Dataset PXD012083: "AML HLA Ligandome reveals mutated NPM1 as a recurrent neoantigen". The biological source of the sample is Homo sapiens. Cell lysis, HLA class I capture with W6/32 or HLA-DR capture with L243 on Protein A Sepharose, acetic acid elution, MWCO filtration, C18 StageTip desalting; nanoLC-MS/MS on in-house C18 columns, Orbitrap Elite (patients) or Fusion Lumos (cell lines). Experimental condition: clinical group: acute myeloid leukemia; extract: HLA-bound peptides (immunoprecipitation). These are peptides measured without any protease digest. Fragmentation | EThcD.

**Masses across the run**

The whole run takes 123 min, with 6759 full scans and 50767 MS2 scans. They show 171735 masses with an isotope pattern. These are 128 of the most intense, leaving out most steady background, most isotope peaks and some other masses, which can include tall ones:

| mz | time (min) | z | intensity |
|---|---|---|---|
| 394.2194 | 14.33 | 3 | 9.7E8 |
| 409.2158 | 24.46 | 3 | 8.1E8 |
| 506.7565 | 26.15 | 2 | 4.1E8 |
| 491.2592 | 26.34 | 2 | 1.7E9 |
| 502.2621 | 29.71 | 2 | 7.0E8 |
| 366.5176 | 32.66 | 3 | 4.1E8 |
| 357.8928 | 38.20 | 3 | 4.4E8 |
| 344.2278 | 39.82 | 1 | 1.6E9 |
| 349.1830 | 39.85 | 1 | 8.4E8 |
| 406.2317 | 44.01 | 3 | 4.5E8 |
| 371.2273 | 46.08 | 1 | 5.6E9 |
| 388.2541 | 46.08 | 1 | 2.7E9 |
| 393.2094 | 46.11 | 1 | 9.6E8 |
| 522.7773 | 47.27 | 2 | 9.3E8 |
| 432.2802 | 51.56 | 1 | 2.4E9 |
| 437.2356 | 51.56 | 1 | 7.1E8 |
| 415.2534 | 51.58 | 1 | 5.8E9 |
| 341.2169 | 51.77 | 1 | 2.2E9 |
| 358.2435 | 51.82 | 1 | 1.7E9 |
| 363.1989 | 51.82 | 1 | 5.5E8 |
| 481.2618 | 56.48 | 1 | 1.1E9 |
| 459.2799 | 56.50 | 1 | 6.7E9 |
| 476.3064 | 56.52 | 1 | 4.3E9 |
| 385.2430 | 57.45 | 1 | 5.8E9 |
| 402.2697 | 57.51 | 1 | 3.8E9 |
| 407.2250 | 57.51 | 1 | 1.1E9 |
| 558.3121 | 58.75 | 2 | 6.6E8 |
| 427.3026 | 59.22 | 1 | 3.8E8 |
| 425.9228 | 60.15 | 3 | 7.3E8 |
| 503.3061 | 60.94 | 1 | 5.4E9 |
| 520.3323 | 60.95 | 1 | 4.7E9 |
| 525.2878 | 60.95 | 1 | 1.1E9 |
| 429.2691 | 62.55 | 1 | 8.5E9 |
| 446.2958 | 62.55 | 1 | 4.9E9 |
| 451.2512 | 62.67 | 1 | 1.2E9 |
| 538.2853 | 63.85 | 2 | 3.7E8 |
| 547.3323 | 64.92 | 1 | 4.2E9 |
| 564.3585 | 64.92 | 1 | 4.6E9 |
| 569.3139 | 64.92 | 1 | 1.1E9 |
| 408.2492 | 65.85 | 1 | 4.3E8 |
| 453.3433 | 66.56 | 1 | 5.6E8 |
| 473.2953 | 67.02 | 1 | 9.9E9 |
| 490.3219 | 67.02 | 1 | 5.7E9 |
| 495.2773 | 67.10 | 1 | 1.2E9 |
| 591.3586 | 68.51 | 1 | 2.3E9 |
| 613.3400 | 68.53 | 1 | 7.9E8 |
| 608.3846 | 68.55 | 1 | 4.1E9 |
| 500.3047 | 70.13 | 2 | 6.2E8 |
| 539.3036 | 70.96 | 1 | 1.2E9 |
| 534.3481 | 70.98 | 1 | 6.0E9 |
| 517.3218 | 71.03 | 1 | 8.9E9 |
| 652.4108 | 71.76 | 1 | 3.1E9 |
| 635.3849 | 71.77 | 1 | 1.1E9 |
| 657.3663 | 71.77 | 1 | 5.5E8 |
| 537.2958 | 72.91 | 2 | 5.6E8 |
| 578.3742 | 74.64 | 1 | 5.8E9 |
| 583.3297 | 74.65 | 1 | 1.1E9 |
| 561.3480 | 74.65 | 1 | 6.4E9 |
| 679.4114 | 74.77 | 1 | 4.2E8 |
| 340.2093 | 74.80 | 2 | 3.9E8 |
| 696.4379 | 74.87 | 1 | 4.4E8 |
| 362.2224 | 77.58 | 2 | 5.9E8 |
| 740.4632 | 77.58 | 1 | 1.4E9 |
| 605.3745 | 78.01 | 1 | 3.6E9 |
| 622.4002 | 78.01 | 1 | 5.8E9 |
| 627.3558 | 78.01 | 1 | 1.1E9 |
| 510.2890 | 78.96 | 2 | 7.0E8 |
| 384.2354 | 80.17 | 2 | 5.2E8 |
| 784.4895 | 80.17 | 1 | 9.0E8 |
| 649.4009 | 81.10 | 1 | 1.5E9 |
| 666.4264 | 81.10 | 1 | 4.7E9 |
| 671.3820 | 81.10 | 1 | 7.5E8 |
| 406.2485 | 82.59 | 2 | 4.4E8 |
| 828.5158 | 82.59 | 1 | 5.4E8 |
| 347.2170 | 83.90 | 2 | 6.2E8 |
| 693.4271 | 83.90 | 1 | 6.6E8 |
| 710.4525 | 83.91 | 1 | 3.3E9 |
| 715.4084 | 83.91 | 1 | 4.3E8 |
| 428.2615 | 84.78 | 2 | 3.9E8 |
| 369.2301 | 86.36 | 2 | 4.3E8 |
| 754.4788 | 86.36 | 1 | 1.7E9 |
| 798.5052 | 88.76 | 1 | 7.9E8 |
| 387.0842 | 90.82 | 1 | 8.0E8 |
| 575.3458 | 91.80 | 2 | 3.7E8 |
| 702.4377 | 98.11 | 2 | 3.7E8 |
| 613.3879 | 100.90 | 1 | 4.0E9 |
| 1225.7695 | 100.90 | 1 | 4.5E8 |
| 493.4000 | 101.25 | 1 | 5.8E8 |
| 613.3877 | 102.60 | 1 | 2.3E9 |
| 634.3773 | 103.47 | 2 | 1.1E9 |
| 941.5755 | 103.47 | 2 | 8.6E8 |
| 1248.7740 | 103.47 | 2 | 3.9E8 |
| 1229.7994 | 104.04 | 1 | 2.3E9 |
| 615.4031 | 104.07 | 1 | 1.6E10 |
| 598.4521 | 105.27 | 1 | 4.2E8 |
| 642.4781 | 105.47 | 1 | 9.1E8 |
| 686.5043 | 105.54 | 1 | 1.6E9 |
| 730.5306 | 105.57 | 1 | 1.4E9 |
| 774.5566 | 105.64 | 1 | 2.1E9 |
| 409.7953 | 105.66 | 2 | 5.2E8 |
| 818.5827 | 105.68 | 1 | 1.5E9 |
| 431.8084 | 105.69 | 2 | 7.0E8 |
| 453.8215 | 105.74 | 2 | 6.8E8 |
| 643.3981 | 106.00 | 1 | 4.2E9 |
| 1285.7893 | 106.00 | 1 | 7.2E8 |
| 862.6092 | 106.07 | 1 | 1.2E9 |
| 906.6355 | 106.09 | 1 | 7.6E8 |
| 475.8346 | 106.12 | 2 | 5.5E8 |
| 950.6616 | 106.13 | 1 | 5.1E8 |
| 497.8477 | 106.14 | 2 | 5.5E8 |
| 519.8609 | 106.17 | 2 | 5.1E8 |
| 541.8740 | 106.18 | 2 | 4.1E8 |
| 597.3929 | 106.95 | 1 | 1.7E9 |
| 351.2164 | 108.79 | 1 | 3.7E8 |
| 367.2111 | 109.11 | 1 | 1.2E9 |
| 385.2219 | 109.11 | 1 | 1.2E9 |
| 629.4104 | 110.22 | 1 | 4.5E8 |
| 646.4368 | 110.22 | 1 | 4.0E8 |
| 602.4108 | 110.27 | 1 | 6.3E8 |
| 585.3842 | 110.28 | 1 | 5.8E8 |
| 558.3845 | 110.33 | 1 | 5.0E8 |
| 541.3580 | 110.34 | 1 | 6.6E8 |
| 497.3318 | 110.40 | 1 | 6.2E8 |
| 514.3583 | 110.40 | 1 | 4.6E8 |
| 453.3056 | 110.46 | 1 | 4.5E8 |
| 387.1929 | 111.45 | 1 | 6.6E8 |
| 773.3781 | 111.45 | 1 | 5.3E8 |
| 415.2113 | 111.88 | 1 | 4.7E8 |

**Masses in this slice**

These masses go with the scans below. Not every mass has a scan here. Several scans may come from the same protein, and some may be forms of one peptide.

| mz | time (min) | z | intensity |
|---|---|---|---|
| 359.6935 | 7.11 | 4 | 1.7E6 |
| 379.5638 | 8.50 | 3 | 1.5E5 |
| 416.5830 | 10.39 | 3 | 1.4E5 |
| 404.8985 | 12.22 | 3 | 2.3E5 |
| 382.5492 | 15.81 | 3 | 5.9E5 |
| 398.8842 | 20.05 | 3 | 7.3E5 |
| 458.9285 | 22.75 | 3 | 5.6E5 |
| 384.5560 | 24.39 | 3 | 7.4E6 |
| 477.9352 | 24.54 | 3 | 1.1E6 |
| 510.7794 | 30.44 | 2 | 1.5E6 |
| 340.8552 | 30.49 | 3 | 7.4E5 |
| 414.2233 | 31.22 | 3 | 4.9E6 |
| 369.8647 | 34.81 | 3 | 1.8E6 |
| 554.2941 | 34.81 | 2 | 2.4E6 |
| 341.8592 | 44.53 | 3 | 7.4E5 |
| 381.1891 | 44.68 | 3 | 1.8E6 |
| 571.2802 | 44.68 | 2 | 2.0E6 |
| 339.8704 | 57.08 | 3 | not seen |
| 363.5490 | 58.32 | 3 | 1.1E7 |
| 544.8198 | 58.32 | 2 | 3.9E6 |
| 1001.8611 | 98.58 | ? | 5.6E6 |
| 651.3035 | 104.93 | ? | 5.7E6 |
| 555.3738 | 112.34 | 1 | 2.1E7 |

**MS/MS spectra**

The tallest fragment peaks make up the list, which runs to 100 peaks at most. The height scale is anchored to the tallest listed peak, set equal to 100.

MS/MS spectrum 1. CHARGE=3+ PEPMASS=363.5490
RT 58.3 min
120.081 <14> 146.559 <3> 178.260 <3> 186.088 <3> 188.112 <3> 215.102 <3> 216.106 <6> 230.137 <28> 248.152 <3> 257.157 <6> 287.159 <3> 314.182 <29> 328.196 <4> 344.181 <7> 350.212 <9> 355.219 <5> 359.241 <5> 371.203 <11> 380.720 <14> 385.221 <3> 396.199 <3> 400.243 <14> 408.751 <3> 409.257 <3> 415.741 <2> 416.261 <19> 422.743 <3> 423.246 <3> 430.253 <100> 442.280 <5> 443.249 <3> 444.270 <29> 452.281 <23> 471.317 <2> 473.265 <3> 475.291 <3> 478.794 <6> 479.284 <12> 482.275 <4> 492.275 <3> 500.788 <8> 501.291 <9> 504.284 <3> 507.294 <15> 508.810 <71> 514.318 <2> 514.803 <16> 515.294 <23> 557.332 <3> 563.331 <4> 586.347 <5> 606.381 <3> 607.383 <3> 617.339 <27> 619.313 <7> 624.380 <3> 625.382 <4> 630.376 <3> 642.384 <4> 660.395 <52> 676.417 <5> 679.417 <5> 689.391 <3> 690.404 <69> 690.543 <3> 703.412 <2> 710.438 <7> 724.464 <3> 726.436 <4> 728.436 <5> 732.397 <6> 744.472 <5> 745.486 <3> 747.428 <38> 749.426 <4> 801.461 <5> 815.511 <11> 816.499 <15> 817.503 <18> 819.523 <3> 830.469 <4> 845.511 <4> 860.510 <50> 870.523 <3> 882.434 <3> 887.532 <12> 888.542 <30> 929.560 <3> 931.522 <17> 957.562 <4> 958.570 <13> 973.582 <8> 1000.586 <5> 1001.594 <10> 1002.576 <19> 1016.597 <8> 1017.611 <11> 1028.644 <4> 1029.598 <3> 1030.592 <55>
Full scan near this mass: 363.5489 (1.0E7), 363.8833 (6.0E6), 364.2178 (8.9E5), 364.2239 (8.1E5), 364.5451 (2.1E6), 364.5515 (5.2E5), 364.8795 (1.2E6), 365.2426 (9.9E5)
Identified fragments: {"430.253": "c4", "508.810": "c9 2+", "690.404": "c6", "660.395": "z6", "860.510": "c8", "747.428": "c7", "888.542": "z8+H", "444.270": "z8 2+", "230.137": "z2", "452.281": "y8 2+", "416.261": "y4", "817.503": "z7+H", "816.499": "z7", "400.243": "z4", "120.081": "F immonium", "887.532": "z8", "501.291": "z9 2+", "500.788": "y9-NH3 2+", "676.417": "y6", "359.241": "y3", "563.331": "y5", "396.199": "b4-NH3", "186.088": "b2", "408.751": "z7 2+"}
Peptide candidates:
1. ANARLFGIRA (99%)

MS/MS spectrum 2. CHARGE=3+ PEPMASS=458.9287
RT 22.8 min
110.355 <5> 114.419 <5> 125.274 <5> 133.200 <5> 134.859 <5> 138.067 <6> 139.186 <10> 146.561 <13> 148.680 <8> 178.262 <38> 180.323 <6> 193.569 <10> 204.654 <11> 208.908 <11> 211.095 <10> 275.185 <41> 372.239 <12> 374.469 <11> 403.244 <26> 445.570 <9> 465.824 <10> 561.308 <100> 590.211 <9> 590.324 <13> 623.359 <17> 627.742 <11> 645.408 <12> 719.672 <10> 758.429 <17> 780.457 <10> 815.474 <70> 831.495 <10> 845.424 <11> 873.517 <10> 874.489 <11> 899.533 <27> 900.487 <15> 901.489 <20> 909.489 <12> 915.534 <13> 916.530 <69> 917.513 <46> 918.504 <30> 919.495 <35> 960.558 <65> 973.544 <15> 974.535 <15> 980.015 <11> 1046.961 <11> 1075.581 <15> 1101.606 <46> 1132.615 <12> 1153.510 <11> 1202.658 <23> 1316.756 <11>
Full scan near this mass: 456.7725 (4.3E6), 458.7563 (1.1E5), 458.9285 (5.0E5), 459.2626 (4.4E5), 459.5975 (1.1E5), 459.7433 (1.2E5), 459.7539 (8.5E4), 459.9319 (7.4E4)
Identified fragments: {"561.308": "c5", "815.474": "z8", "916.530": "z9", "960.558": "c9", "1101.606": "z11", "275.185": "c2", "403.244": "c3", "1202.658": "z12", "623.359": "c12 2+", "1075.581": "c10", "973.544": "z10", "590.324": "y6", "1132.615": "c11", "831.495": "y8", "873.517": "c8"}
Peptide candidates:
1. RTQGTKIASDGLK (99%)

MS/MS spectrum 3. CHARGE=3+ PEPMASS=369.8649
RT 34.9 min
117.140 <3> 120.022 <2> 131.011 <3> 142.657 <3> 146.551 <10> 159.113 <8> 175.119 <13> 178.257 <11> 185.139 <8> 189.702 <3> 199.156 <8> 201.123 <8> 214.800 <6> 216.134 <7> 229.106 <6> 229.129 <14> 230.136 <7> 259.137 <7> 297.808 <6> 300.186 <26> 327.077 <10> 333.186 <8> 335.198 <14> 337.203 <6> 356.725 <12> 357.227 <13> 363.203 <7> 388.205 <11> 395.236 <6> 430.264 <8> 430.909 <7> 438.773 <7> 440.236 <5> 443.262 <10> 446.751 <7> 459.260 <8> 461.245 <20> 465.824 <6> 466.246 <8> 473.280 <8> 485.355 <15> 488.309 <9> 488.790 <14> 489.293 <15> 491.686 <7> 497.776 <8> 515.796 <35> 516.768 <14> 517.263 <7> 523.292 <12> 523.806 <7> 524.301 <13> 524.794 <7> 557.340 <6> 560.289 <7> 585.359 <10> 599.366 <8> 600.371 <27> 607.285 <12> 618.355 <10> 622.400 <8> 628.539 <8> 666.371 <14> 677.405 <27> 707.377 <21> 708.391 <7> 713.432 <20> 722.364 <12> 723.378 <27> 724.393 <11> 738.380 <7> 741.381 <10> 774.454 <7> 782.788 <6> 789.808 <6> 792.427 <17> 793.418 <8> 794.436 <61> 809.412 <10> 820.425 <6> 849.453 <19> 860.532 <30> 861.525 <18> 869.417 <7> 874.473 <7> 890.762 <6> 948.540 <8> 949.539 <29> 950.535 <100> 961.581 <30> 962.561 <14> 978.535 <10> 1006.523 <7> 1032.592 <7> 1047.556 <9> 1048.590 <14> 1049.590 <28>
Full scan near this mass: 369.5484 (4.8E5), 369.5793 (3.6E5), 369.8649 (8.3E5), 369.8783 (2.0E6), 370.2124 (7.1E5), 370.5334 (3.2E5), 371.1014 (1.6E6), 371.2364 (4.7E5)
Identified fragments: {"723.378": "y6", "677.405": "c6", "461.245": "y8 2+", "849.453": "c8", "792.427": "c7", "175.119": "y1", "388.205": "b7 2+", "809.412": "z7+H", "159.113": "a2", "333.186": "y3", "560.289": "z5", "259.137": "y2-NH3"}
Peptide candidates:
1. SVPTFKDGTR (90%)

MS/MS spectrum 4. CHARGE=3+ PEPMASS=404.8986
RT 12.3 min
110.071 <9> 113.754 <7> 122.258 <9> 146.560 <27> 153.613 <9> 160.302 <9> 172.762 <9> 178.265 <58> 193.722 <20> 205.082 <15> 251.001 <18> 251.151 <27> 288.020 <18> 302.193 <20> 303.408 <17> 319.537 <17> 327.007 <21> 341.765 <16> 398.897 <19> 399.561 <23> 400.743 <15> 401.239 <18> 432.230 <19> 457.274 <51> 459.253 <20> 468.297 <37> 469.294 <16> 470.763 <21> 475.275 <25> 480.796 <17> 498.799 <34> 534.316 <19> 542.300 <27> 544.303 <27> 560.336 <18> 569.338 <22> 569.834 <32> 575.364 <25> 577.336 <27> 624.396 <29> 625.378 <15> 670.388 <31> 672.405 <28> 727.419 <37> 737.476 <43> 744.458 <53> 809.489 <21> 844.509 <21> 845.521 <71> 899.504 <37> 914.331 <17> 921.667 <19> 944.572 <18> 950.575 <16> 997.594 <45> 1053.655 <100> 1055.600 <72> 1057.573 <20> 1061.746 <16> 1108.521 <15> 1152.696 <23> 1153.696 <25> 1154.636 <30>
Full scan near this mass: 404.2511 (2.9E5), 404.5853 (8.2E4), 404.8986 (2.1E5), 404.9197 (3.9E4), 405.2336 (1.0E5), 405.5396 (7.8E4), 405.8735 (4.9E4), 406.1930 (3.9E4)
Identified fragments: {"1055.600": "c11", "744.458": "z7+H", "457.274": "y9 2+", "997.594": "z10+H", "727.419": "c8", "899.504": "c10", "498.799": "z10 2+", "670.388": "c7", "672.405": "z6", "544.303": "z5", "542.300": "c6", "398.897": "parent-H2O 3+", "534.316": "z11 2+", "560.336": "y5", "400.743": "z8 2+"}
Peptide candidates:
1. EAVPGAKGATRR (99%)

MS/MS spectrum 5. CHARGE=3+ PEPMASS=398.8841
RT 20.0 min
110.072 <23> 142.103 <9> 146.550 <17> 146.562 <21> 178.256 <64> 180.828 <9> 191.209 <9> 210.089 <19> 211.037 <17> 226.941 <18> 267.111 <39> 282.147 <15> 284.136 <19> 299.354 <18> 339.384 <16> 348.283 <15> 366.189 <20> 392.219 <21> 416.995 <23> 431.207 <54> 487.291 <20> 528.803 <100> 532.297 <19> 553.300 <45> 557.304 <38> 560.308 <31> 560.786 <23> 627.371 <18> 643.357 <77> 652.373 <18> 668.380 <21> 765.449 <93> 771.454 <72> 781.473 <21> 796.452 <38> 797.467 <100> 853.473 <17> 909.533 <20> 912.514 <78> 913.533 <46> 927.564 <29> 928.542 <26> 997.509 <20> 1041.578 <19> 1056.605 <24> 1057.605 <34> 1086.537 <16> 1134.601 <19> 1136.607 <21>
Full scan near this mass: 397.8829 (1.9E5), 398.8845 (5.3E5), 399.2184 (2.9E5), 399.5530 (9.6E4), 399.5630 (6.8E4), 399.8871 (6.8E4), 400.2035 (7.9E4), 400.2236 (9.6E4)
Identified fragments: {"528.803": "c8 2+", "765.449": "z6", "912.514": "z7", "643.357": "c5", "771.454": "c6", "431.207": "c3", "913.533": "z7+H", "553.300": "z4", "267.111": "b2", "1057.605": "y8", "927.564": "c7", "928.542": "y7", "1056.605": "c8", "110.072": "H immonium", "781.473": "y6", "668.380": "y5", "284.136": "c2", "1041.578": "z8", "652.373": "z5"}
Peptide candidates:
1. HEFIVKREH (99%)

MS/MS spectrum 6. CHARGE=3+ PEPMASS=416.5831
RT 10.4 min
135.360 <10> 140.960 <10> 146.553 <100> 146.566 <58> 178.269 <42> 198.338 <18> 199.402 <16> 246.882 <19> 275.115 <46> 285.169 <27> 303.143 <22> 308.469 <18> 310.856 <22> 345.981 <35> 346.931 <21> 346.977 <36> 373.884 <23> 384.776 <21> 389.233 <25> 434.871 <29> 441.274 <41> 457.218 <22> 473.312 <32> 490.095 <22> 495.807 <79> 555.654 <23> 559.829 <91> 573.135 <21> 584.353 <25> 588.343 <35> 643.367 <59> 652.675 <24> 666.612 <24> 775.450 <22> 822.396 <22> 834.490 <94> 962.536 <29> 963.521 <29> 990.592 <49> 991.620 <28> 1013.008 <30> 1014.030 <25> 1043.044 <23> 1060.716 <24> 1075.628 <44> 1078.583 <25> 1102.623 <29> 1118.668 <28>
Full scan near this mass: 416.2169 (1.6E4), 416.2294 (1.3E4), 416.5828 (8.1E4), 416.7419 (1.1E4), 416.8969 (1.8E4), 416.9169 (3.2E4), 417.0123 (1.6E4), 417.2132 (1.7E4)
Identified fragments: {"834.490": "c6", "559.829": "c8 2+", "495.807": "c7 2+", "643.367": "z5", "990.592": "c7", "1075.628": "z8", "962.536": "z7", "1118.668": "c8"}
Peptide candidates:
1. RLYREVRQK (90%)

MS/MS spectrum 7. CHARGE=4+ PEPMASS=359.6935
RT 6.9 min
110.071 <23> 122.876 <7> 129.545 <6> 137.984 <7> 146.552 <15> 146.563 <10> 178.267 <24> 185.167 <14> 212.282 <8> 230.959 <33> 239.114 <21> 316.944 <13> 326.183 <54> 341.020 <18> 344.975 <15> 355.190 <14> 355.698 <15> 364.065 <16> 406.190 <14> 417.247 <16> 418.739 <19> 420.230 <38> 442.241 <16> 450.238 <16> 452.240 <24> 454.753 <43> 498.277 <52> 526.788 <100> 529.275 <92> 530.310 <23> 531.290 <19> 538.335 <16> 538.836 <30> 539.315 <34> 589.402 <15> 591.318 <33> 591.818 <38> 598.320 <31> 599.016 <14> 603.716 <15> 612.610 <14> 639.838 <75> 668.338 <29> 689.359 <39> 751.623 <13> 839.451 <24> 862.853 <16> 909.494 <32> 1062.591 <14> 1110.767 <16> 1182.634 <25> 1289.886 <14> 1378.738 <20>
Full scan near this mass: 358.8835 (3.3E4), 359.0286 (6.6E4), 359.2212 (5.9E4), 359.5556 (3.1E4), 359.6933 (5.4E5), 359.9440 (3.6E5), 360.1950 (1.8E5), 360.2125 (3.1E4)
Identified fragments: nothing assigned
Peptide candidates: no peptide assigned

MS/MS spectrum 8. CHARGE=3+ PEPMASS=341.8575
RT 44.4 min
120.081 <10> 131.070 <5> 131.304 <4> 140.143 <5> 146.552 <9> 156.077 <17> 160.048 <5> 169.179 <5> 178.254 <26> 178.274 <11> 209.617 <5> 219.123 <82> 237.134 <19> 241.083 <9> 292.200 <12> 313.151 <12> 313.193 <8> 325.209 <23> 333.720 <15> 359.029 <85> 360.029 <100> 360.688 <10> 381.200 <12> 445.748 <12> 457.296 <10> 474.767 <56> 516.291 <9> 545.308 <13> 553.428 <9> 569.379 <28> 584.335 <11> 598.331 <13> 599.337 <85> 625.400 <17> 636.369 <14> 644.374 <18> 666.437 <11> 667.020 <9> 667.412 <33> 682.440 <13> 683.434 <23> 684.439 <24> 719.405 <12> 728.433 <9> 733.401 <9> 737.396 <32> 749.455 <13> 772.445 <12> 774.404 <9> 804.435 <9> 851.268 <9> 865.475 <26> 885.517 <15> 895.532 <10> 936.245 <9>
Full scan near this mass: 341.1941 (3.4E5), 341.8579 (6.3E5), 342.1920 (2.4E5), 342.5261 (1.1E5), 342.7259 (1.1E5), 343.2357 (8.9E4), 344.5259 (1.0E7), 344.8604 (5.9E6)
Identified fragments: {"737.396": "b7-H2O", "644.374": "c5", "156.077": "y1", "885.517": "c8", "636.369": "z6", "749.455": "z7", "545.308": "c4", "381.200": "z4", "241.083": "b2-H2O"}
Peptide candidates:
1. EELRVAGIH (90%)

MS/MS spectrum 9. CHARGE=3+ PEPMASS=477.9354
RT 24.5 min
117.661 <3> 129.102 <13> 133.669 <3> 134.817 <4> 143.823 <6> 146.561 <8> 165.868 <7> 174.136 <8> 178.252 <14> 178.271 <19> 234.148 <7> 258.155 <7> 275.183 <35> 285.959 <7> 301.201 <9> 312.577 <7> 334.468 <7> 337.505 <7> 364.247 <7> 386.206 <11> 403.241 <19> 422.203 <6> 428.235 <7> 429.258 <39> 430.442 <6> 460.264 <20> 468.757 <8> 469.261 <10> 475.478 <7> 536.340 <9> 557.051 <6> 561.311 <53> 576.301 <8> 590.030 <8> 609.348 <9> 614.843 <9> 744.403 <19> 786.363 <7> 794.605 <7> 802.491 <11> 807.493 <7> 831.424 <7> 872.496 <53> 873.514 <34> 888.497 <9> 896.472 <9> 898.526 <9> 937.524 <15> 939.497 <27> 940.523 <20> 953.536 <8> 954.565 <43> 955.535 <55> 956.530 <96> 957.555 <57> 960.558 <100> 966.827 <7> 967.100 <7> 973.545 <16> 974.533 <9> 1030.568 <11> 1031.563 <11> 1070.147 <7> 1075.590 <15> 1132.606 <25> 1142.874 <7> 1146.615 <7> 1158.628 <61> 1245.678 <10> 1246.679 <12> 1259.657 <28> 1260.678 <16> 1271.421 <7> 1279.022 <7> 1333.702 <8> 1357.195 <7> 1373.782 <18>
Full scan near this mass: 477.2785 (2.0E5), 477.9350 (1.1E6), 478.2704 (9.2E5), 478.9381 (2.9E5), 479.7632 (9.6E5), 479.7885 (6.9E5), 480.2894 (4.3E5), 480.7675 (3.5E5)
Relative to scan 2, this peptide measures about 57.02 Da heavier. Recurring here: scan 2's c2, c3, c5, c9, c10 and c11. Moved by the same mass: scan 2's z8 to 872.496 (z9 here), z9 to 973.545 (z10 here), z10 to 1030.568 (z11 here), z11 to 1158.628 (z12 here), z12 to 1259.657 (z13 here).
Identified fragments: {"960.558": "c9", "1158.628": "z12", "561.311": "c5", "872.496": "z9", "275.183": "c2", "1259.657": "z13", "1132.606": "c11", "460.264": "c4", "403.241": "c3", "744.403": "z8", "1373.782": "c13", "973.545": "z10", "1260.678": "z13+H", "1075.590": "c10", "1246.679": "c12 isotope", "802.491": "c7", "1031.563": "z11 isotope", "1030.568": "z11", "1245.678": "c12", "614.843": "b12 2+", "301.201": "z3", "174.136": "c1", "576.301": "y6", "258.155": "b2"}
Peptide candidates:
1. RTQGTKIASDGLKG (99%)

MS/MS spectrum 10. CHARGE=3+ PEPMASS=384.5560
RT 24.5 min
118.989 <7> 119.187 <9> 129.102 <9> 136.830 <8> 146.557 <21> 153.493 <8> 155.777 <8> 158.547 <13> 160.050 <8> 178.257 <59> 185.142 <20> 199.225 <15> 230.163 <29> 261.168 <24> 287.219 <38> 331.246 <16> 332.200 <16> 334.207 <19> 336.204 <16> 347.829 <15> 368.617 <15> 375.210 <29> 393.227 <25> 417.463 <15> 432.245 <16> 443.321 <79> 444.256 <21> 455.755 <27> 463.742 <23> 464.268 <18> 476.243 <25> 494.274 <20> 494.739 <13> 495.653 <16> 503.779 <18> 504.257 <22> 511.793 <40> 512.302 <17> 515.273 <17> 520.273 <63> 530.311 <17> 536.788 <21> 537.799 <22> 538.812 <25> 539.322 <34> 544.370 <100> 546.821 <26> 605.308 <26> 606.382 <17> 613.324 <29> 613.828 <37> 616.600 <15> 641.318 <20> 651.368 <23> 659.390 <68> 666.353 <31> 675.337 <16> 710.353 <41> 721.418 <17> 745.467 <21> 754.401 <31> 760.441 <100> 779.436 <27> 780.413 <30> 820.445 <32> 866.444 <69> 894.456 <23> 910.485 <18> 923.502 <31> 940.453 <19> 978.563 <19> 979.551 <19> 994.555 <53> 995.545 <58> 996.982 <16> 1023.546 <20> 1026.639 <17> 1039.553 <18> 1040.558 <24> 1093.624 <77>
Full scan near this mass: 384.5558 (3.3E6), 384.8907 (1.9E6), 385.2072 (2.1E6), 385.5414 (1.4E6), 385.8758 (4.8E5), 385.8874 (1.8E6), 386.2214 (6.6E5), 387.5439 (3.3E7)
Identified fragments: {"544.370": "c4", "760.441": "c6", "443.321": "c3", "866.444": "z7", "659.390": "c5", "995.545": "y8", "710.353": "z6", "511.793": "c8 2+", "287.219": "c2", "923.502": "c7", "230.163": "z2", "393.227": "z3", "494.274": "z4", "979.551": "z8", "129.102": "y1-H2O"}
Peptide candidates:
1. RIRTDTYVK (99%)

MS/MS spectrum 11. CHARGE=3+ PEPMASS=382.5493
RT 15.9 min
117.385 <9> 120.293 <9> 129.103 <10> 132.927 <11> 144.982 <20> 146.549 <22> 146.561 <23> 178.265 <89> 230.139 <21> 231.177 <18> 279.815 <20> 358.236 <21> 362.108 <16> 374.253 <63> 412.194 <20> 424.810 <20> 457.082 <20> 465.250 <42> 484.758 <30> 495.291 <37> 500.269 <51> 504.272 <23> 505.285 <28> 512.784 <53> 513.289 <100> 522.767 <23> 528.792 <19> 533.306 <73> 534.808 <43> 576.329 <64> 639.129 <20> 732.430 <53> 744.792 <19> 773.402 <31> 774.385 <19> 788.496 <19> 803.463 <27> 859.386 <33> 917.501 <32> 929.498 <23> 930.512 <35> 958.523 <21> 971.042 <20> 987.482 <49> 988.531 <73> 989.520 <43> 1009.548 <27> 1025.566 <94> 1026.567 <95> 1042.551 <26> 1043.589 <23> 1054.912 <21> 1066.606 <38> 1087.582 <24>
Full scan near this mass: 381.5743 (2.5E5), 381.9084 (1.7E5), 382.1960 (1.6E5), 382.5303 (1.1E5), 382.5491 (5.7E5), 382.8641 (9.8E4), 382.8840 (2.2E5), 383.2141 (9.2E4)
Identified fragments: {"988.531": "c9", "576.329": "c5", "374.253": "c3", "732.430": "c6", "465.250": "z8 2+", "917.501": "c8", "773.402": "z7", "505.285": "c4", "803.463": "c7", "1043.589": "z9+H", "929.498": "z8", "230.139": "z2"}
Peptide candidates:
1. SLRMARANAR (99%)

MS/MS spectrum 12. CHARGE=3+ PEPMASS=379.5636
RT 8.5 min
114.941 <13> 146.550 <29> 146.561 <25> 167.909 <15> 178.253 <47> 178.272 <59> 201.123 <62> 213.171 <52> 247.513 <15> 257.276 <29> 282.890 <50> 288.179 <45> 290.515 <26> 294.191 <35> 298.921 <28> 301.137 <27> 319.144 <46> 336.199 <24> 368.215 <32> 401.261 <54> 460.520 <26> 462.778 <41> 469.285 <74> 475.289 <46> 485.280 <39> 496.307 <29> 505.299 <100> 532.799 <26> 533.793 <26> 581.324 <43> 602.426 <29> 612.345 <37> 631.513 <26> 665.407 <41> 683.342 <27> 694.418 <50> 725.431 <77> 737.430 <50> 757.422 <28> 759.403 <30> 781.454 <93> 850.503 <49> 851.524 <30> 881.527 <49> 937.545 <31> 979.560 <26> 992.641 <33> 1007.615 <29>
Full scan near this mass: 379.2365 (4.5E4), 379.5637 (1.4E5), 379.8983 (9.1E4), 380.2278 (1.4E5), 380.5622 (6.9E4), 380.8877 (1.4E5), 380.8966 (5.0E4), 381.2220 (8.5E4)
Identified fragments: {"781.454": "c6", "469.285": "c7 2+", "401.261": "c3", "737.430": "z6", "694.418": "c5", "850.503": "z7", "288.179": "c2", "581.324": "z5", "937.545": "c7", "851.524": "z7+H", "1007.615": "z8+H"}
Peptide candidates:
1. NRLRHSRVV (99%)

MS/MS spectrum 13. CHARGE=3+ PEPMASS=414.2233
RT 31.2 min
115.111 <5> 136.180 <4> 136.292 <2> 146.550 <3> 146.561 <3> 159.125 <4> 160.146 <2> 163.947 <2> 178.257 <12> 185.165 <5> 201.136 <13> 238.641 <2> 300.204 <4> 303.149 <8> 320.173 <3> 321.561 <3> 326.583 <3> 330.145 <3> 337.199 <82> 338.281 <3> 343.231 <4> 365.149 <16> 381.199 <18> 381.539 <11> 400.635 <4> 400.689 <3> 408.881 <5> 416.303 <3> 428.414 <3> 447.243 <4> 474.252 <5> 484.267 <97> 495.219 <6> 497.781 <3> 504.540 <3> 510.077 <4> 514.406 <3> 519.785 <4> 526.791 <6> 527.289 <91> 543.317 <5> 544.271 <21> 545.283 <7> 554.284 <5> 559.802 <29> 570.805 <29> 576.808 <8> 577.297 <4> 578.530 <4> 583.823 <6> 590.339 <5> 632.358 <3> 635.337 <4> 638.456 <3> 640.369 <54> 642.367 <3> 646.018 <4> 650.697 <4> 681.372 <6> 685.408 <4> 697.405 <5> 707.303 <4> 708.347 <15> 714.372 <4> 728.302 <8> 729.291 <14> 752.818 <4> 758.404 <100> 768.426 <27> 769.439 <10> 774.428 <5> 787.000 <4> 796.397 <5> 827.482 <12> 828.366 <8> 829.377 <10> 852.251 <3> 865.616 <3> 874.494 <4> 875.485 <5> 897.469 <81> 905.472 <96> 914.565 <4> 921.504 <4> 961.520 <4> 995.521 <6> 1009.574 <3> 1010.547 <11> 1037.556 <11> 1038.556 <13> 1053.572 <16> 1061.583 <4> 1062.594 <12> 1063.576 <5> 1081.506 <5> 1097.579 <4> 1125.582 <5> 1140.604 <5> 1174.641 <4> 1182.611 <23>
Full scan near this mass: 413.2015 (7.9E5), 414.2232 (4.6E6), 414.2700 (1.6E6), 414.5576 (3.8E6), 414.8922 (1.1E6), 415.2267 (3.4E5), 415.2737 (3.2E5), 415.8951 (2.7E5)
Identified fragments: {"758.404": "z6", "484.267": "c3", "905.472": "z7", "527.289": "c7 2+", "337.199": "c2", "897.469": "c6", "640.369": "c4", "570.805": "c8 2+", "768.426": "c5", "1053.572": "c7", "303.149": "b2-NH3", "1140.604": "c8", "774.428": "y6", "1061.583": "z8", "320.173": "b2"}
Peptide candidates:
1. YRFRQERSV (99%)

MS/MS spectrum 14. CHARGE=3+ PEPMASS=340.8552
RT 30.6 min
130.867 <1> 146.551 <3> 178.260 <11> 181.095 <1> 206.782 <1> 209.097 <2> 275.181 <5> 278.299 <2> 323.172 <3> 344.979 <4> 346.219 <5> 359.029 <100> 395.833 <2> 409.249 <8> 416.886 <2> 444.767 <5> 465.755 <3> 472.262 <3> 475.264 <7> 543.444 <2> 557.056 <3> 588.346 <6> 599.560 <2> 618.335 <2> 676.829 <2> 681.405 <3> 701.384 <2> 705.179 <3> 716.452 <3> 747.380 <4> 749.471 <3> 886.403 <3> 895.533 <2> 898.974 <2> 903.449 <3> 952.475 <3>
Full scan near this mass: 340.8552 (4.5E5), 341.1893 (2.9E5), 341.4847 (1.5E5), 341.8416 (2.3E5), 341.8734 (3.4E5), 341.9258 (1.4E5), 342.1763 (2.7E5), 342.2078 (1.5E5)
Identified fragments: {"409.249": "c7 2+", "475.264": "c4", "588.346": "c5", "346.219": "c3", "444.767": "c8 2+", "275.181": "c2", "747.380": "z7", "681.405": "b6-H2O", "716.452": "c6"}
Peptide candidates:
1. TRAELKTAM (99%)

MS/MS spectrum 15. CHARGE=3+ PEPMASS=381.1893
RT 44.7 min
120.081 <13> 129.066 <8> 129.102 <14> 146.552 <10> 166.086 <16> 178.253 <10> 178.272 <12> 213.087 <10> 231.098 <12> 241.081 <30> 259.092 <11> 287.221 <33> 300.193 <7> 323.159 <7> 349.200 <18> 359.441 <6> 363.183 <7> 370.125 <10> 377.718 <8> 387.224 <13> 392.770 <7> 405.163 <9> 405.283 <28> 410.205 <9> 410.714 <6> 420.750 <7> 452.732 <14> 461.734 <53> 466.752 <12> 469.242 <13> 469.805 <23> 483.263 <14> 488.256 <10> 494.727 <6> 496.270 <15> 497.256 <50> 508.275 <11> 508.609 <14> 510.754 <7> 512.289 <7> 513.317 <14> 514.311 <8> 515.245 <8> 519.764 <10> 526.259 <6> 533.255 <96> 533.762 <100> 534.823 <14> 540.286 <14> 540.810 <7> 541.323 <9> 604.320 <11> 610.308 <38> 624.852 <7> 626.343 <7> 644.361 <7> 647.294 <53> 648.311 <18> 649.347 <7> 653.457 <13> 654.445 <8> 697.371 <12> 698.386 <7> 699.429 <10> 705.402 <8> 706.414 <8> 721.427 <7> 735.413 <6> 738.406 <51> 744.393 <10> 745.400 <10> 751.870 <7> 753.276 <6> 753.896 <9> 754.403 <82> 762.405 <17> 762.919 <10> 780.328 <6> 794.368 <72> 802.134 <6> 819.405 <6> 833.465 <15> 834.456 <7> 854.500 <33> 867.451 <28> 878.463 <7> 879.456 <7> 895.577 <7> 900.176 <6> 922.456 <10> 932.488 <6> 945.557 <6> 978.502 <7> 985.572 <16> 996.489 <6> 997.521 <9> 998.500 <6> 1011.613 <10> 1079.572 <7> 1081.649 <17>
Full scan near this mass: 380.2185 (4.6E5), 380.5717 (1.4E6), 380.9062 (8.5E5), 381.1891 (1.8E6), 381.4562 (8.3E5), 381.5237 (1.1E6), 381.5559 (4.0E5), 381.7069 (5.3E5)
Identified fragments: {"533.255": "c4", "794.368": "c6", "461.734": "c7 2+", "647.294": "c5", "738.406": "z6", "497.256": "c8 2+", "610.308": "z5", "241.081": "b2-H2O", "867.451": "z7", "349.200": "z3", "166.086": "y1", "496.270": "z4", "120.081": "F immonium", "231.098": "a2", "259.092": "b2", "922.456": "c7", "370.125": "b3-H2O", "405.163": "c3", "377.718": "y6 2+", "512.289": "y4", "996.489": "z8"}
Peptide candidates:
1. EEEKNFKAF (99%)

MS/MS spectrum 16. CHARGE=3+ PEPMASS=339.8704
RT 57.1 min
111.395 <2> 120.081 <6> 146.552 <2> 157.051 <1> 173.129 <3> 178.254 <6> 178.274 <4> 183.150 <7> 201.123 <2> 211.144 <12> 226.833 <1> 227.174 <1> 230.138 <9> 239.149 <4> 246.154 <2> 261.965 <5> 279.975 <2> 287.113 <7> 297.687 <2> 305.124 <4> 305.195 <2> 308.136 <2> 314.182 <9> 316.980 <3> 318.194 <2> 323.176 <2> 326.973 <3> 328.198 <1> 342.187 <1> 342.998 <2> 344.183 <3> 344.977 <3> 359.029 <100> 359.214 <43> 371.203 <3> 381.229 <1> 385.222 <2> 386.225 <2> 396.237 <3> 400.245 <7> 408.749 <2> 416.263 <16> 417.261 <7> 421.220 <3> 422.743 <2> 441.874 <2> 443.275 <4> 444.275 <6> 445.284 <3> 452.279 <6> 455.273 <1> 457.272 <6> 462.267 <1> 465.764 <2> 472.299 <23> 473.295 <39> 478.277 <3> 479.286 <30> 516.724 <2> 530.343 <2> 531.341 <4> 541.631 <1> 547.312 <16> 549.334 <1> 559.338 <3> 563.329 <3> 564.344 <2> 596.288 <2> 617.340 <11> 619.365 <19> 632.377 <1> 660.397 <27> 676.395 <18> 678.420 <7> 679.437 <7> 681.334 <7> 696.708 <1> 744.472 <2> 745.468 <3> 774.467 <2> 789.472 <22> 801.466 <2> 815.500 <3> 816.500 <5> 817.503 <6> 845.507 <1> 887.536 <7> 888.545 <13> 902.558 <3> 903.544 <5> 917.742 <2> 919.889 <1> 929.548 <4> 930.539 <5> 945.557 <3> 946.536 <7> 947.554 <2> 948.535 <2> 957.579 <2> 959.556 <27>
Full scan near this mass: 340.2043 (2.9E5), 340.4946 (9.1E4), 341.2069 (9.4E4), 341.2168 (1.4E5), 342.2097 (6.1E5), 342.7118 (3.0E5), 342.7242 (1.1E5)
Against scan 1, this peptide measures about 71.04 Da lighter. The peaks in common include that scan's y8 2+, z2, z4, z6, z7, z7 2+, z8 and z8 2+. Shifted by that mass, divided by the ion's charge: scan 1's c4 to 359.214 (c3 here), c6 to 619.365 (c5 here), c7 to 676.395 (c6 here), c8 to 789.472 (c7 here), c9 2+ to 473.295 (c8 2+ here).
Identified fragments: {"359.214": "c3", "473.295": "c8 2+", "660.397": "z6", "472.299": "c4", "789.472": "c7", "619.365": "c5", "676.395": "c6", "416.263": "y4", "547.312": "z5", "888.545": "z8+H", "230.138": "z2", "400.245": "z4", "417.261": "internal RLF", "887.536": "z8", "817.503": "z7+H", "120.081": "F immonium", "444.275": "z8 2+", "452.279": "y8 2+", "816.500": "z7", "903.544": "y8", "945.557": "c8", "815.500": "y7-NH3", "563.329": "y5", "246.154": "y2", "408.749": "z7 2+", "342.187": "b3", "455.273": "b4"}
Peptide candidates:
1. NARLFGIRA (99%)

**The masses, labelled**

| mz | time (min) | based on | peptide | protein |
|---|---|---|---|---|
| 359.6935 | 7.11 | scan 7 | unknown | - |
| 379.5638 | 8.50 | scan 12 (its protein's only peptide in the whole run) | NRLRHSRVV | RIPK1 (rests on one peptide) |
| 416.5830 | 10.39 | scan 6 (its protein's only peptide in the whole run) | RLYREVRQK | OGFOD3 (rests on one peptide) |
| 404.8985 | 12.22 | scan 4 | EAVPGAKGATRR | SHC1 |
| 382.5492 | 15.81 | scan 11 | SLRMARANAR | RPL13 |
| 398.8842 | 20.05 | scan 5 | HEFIVKREH | ELOC |
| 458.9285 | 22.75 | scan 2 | RTQGTKIASDGLK | RPS3A |
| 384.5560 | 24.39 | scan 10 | RIRTDTYVK | CDT1 |
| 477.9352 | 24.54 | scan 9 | RTQGTKIASDGLKG | RPS3A |
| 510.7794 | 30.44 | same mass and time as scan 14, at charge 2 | TRAELKTAM | MSN |
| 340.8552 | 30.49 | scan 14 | TRAELKTAM | MSN |
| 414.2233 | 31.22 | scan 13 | YRFRQERSV | CDT1 |
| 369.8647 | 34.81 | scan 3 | SVPTFKDGTR | CDT1 |
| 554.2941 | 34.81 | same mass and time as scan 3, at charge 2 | SVPTFKDGTR | CDT1 |
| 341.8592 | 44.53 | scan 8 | EELRVAGIH | RPL13 |
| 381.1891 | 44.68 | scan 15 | EEEKNFKAF | RPL13 |
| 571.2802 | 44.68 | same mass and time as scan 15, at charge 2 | EEEKNFKAF | RPL13 |
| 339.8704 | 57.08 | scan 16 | NARLFGIRA | RPL13 |
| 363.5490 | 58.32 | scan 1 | ANARLFGIRA | RPL13 |
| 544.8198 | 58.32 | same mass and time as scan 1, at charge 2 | ANARLFGIRA | RPL13 |
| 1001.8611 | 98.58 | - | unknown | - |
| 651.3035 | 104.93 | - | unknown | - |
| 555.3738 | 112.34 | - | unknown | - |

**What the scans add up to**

- Scans 1, 8, 11, 15 and 16: 5 peptides of Large ribosomal subunit protein eL13 (RPL13, P26373). These scans cover residues 79-87, 171-179 and 181-196 of its 211 residues.
- Scans 2 and 9: 2 peptides of Small ribosomal subunit protein eS1 (RPS3A, P61247). These scans cover residues 51-64 of its 264 residues.
- Scans 3, 10 and 13: 3 peptides of DNA replication factor Cdt1 (CDT1, Q9H211). These scans cover residues 247-263 and 514-522 of its 546 residues.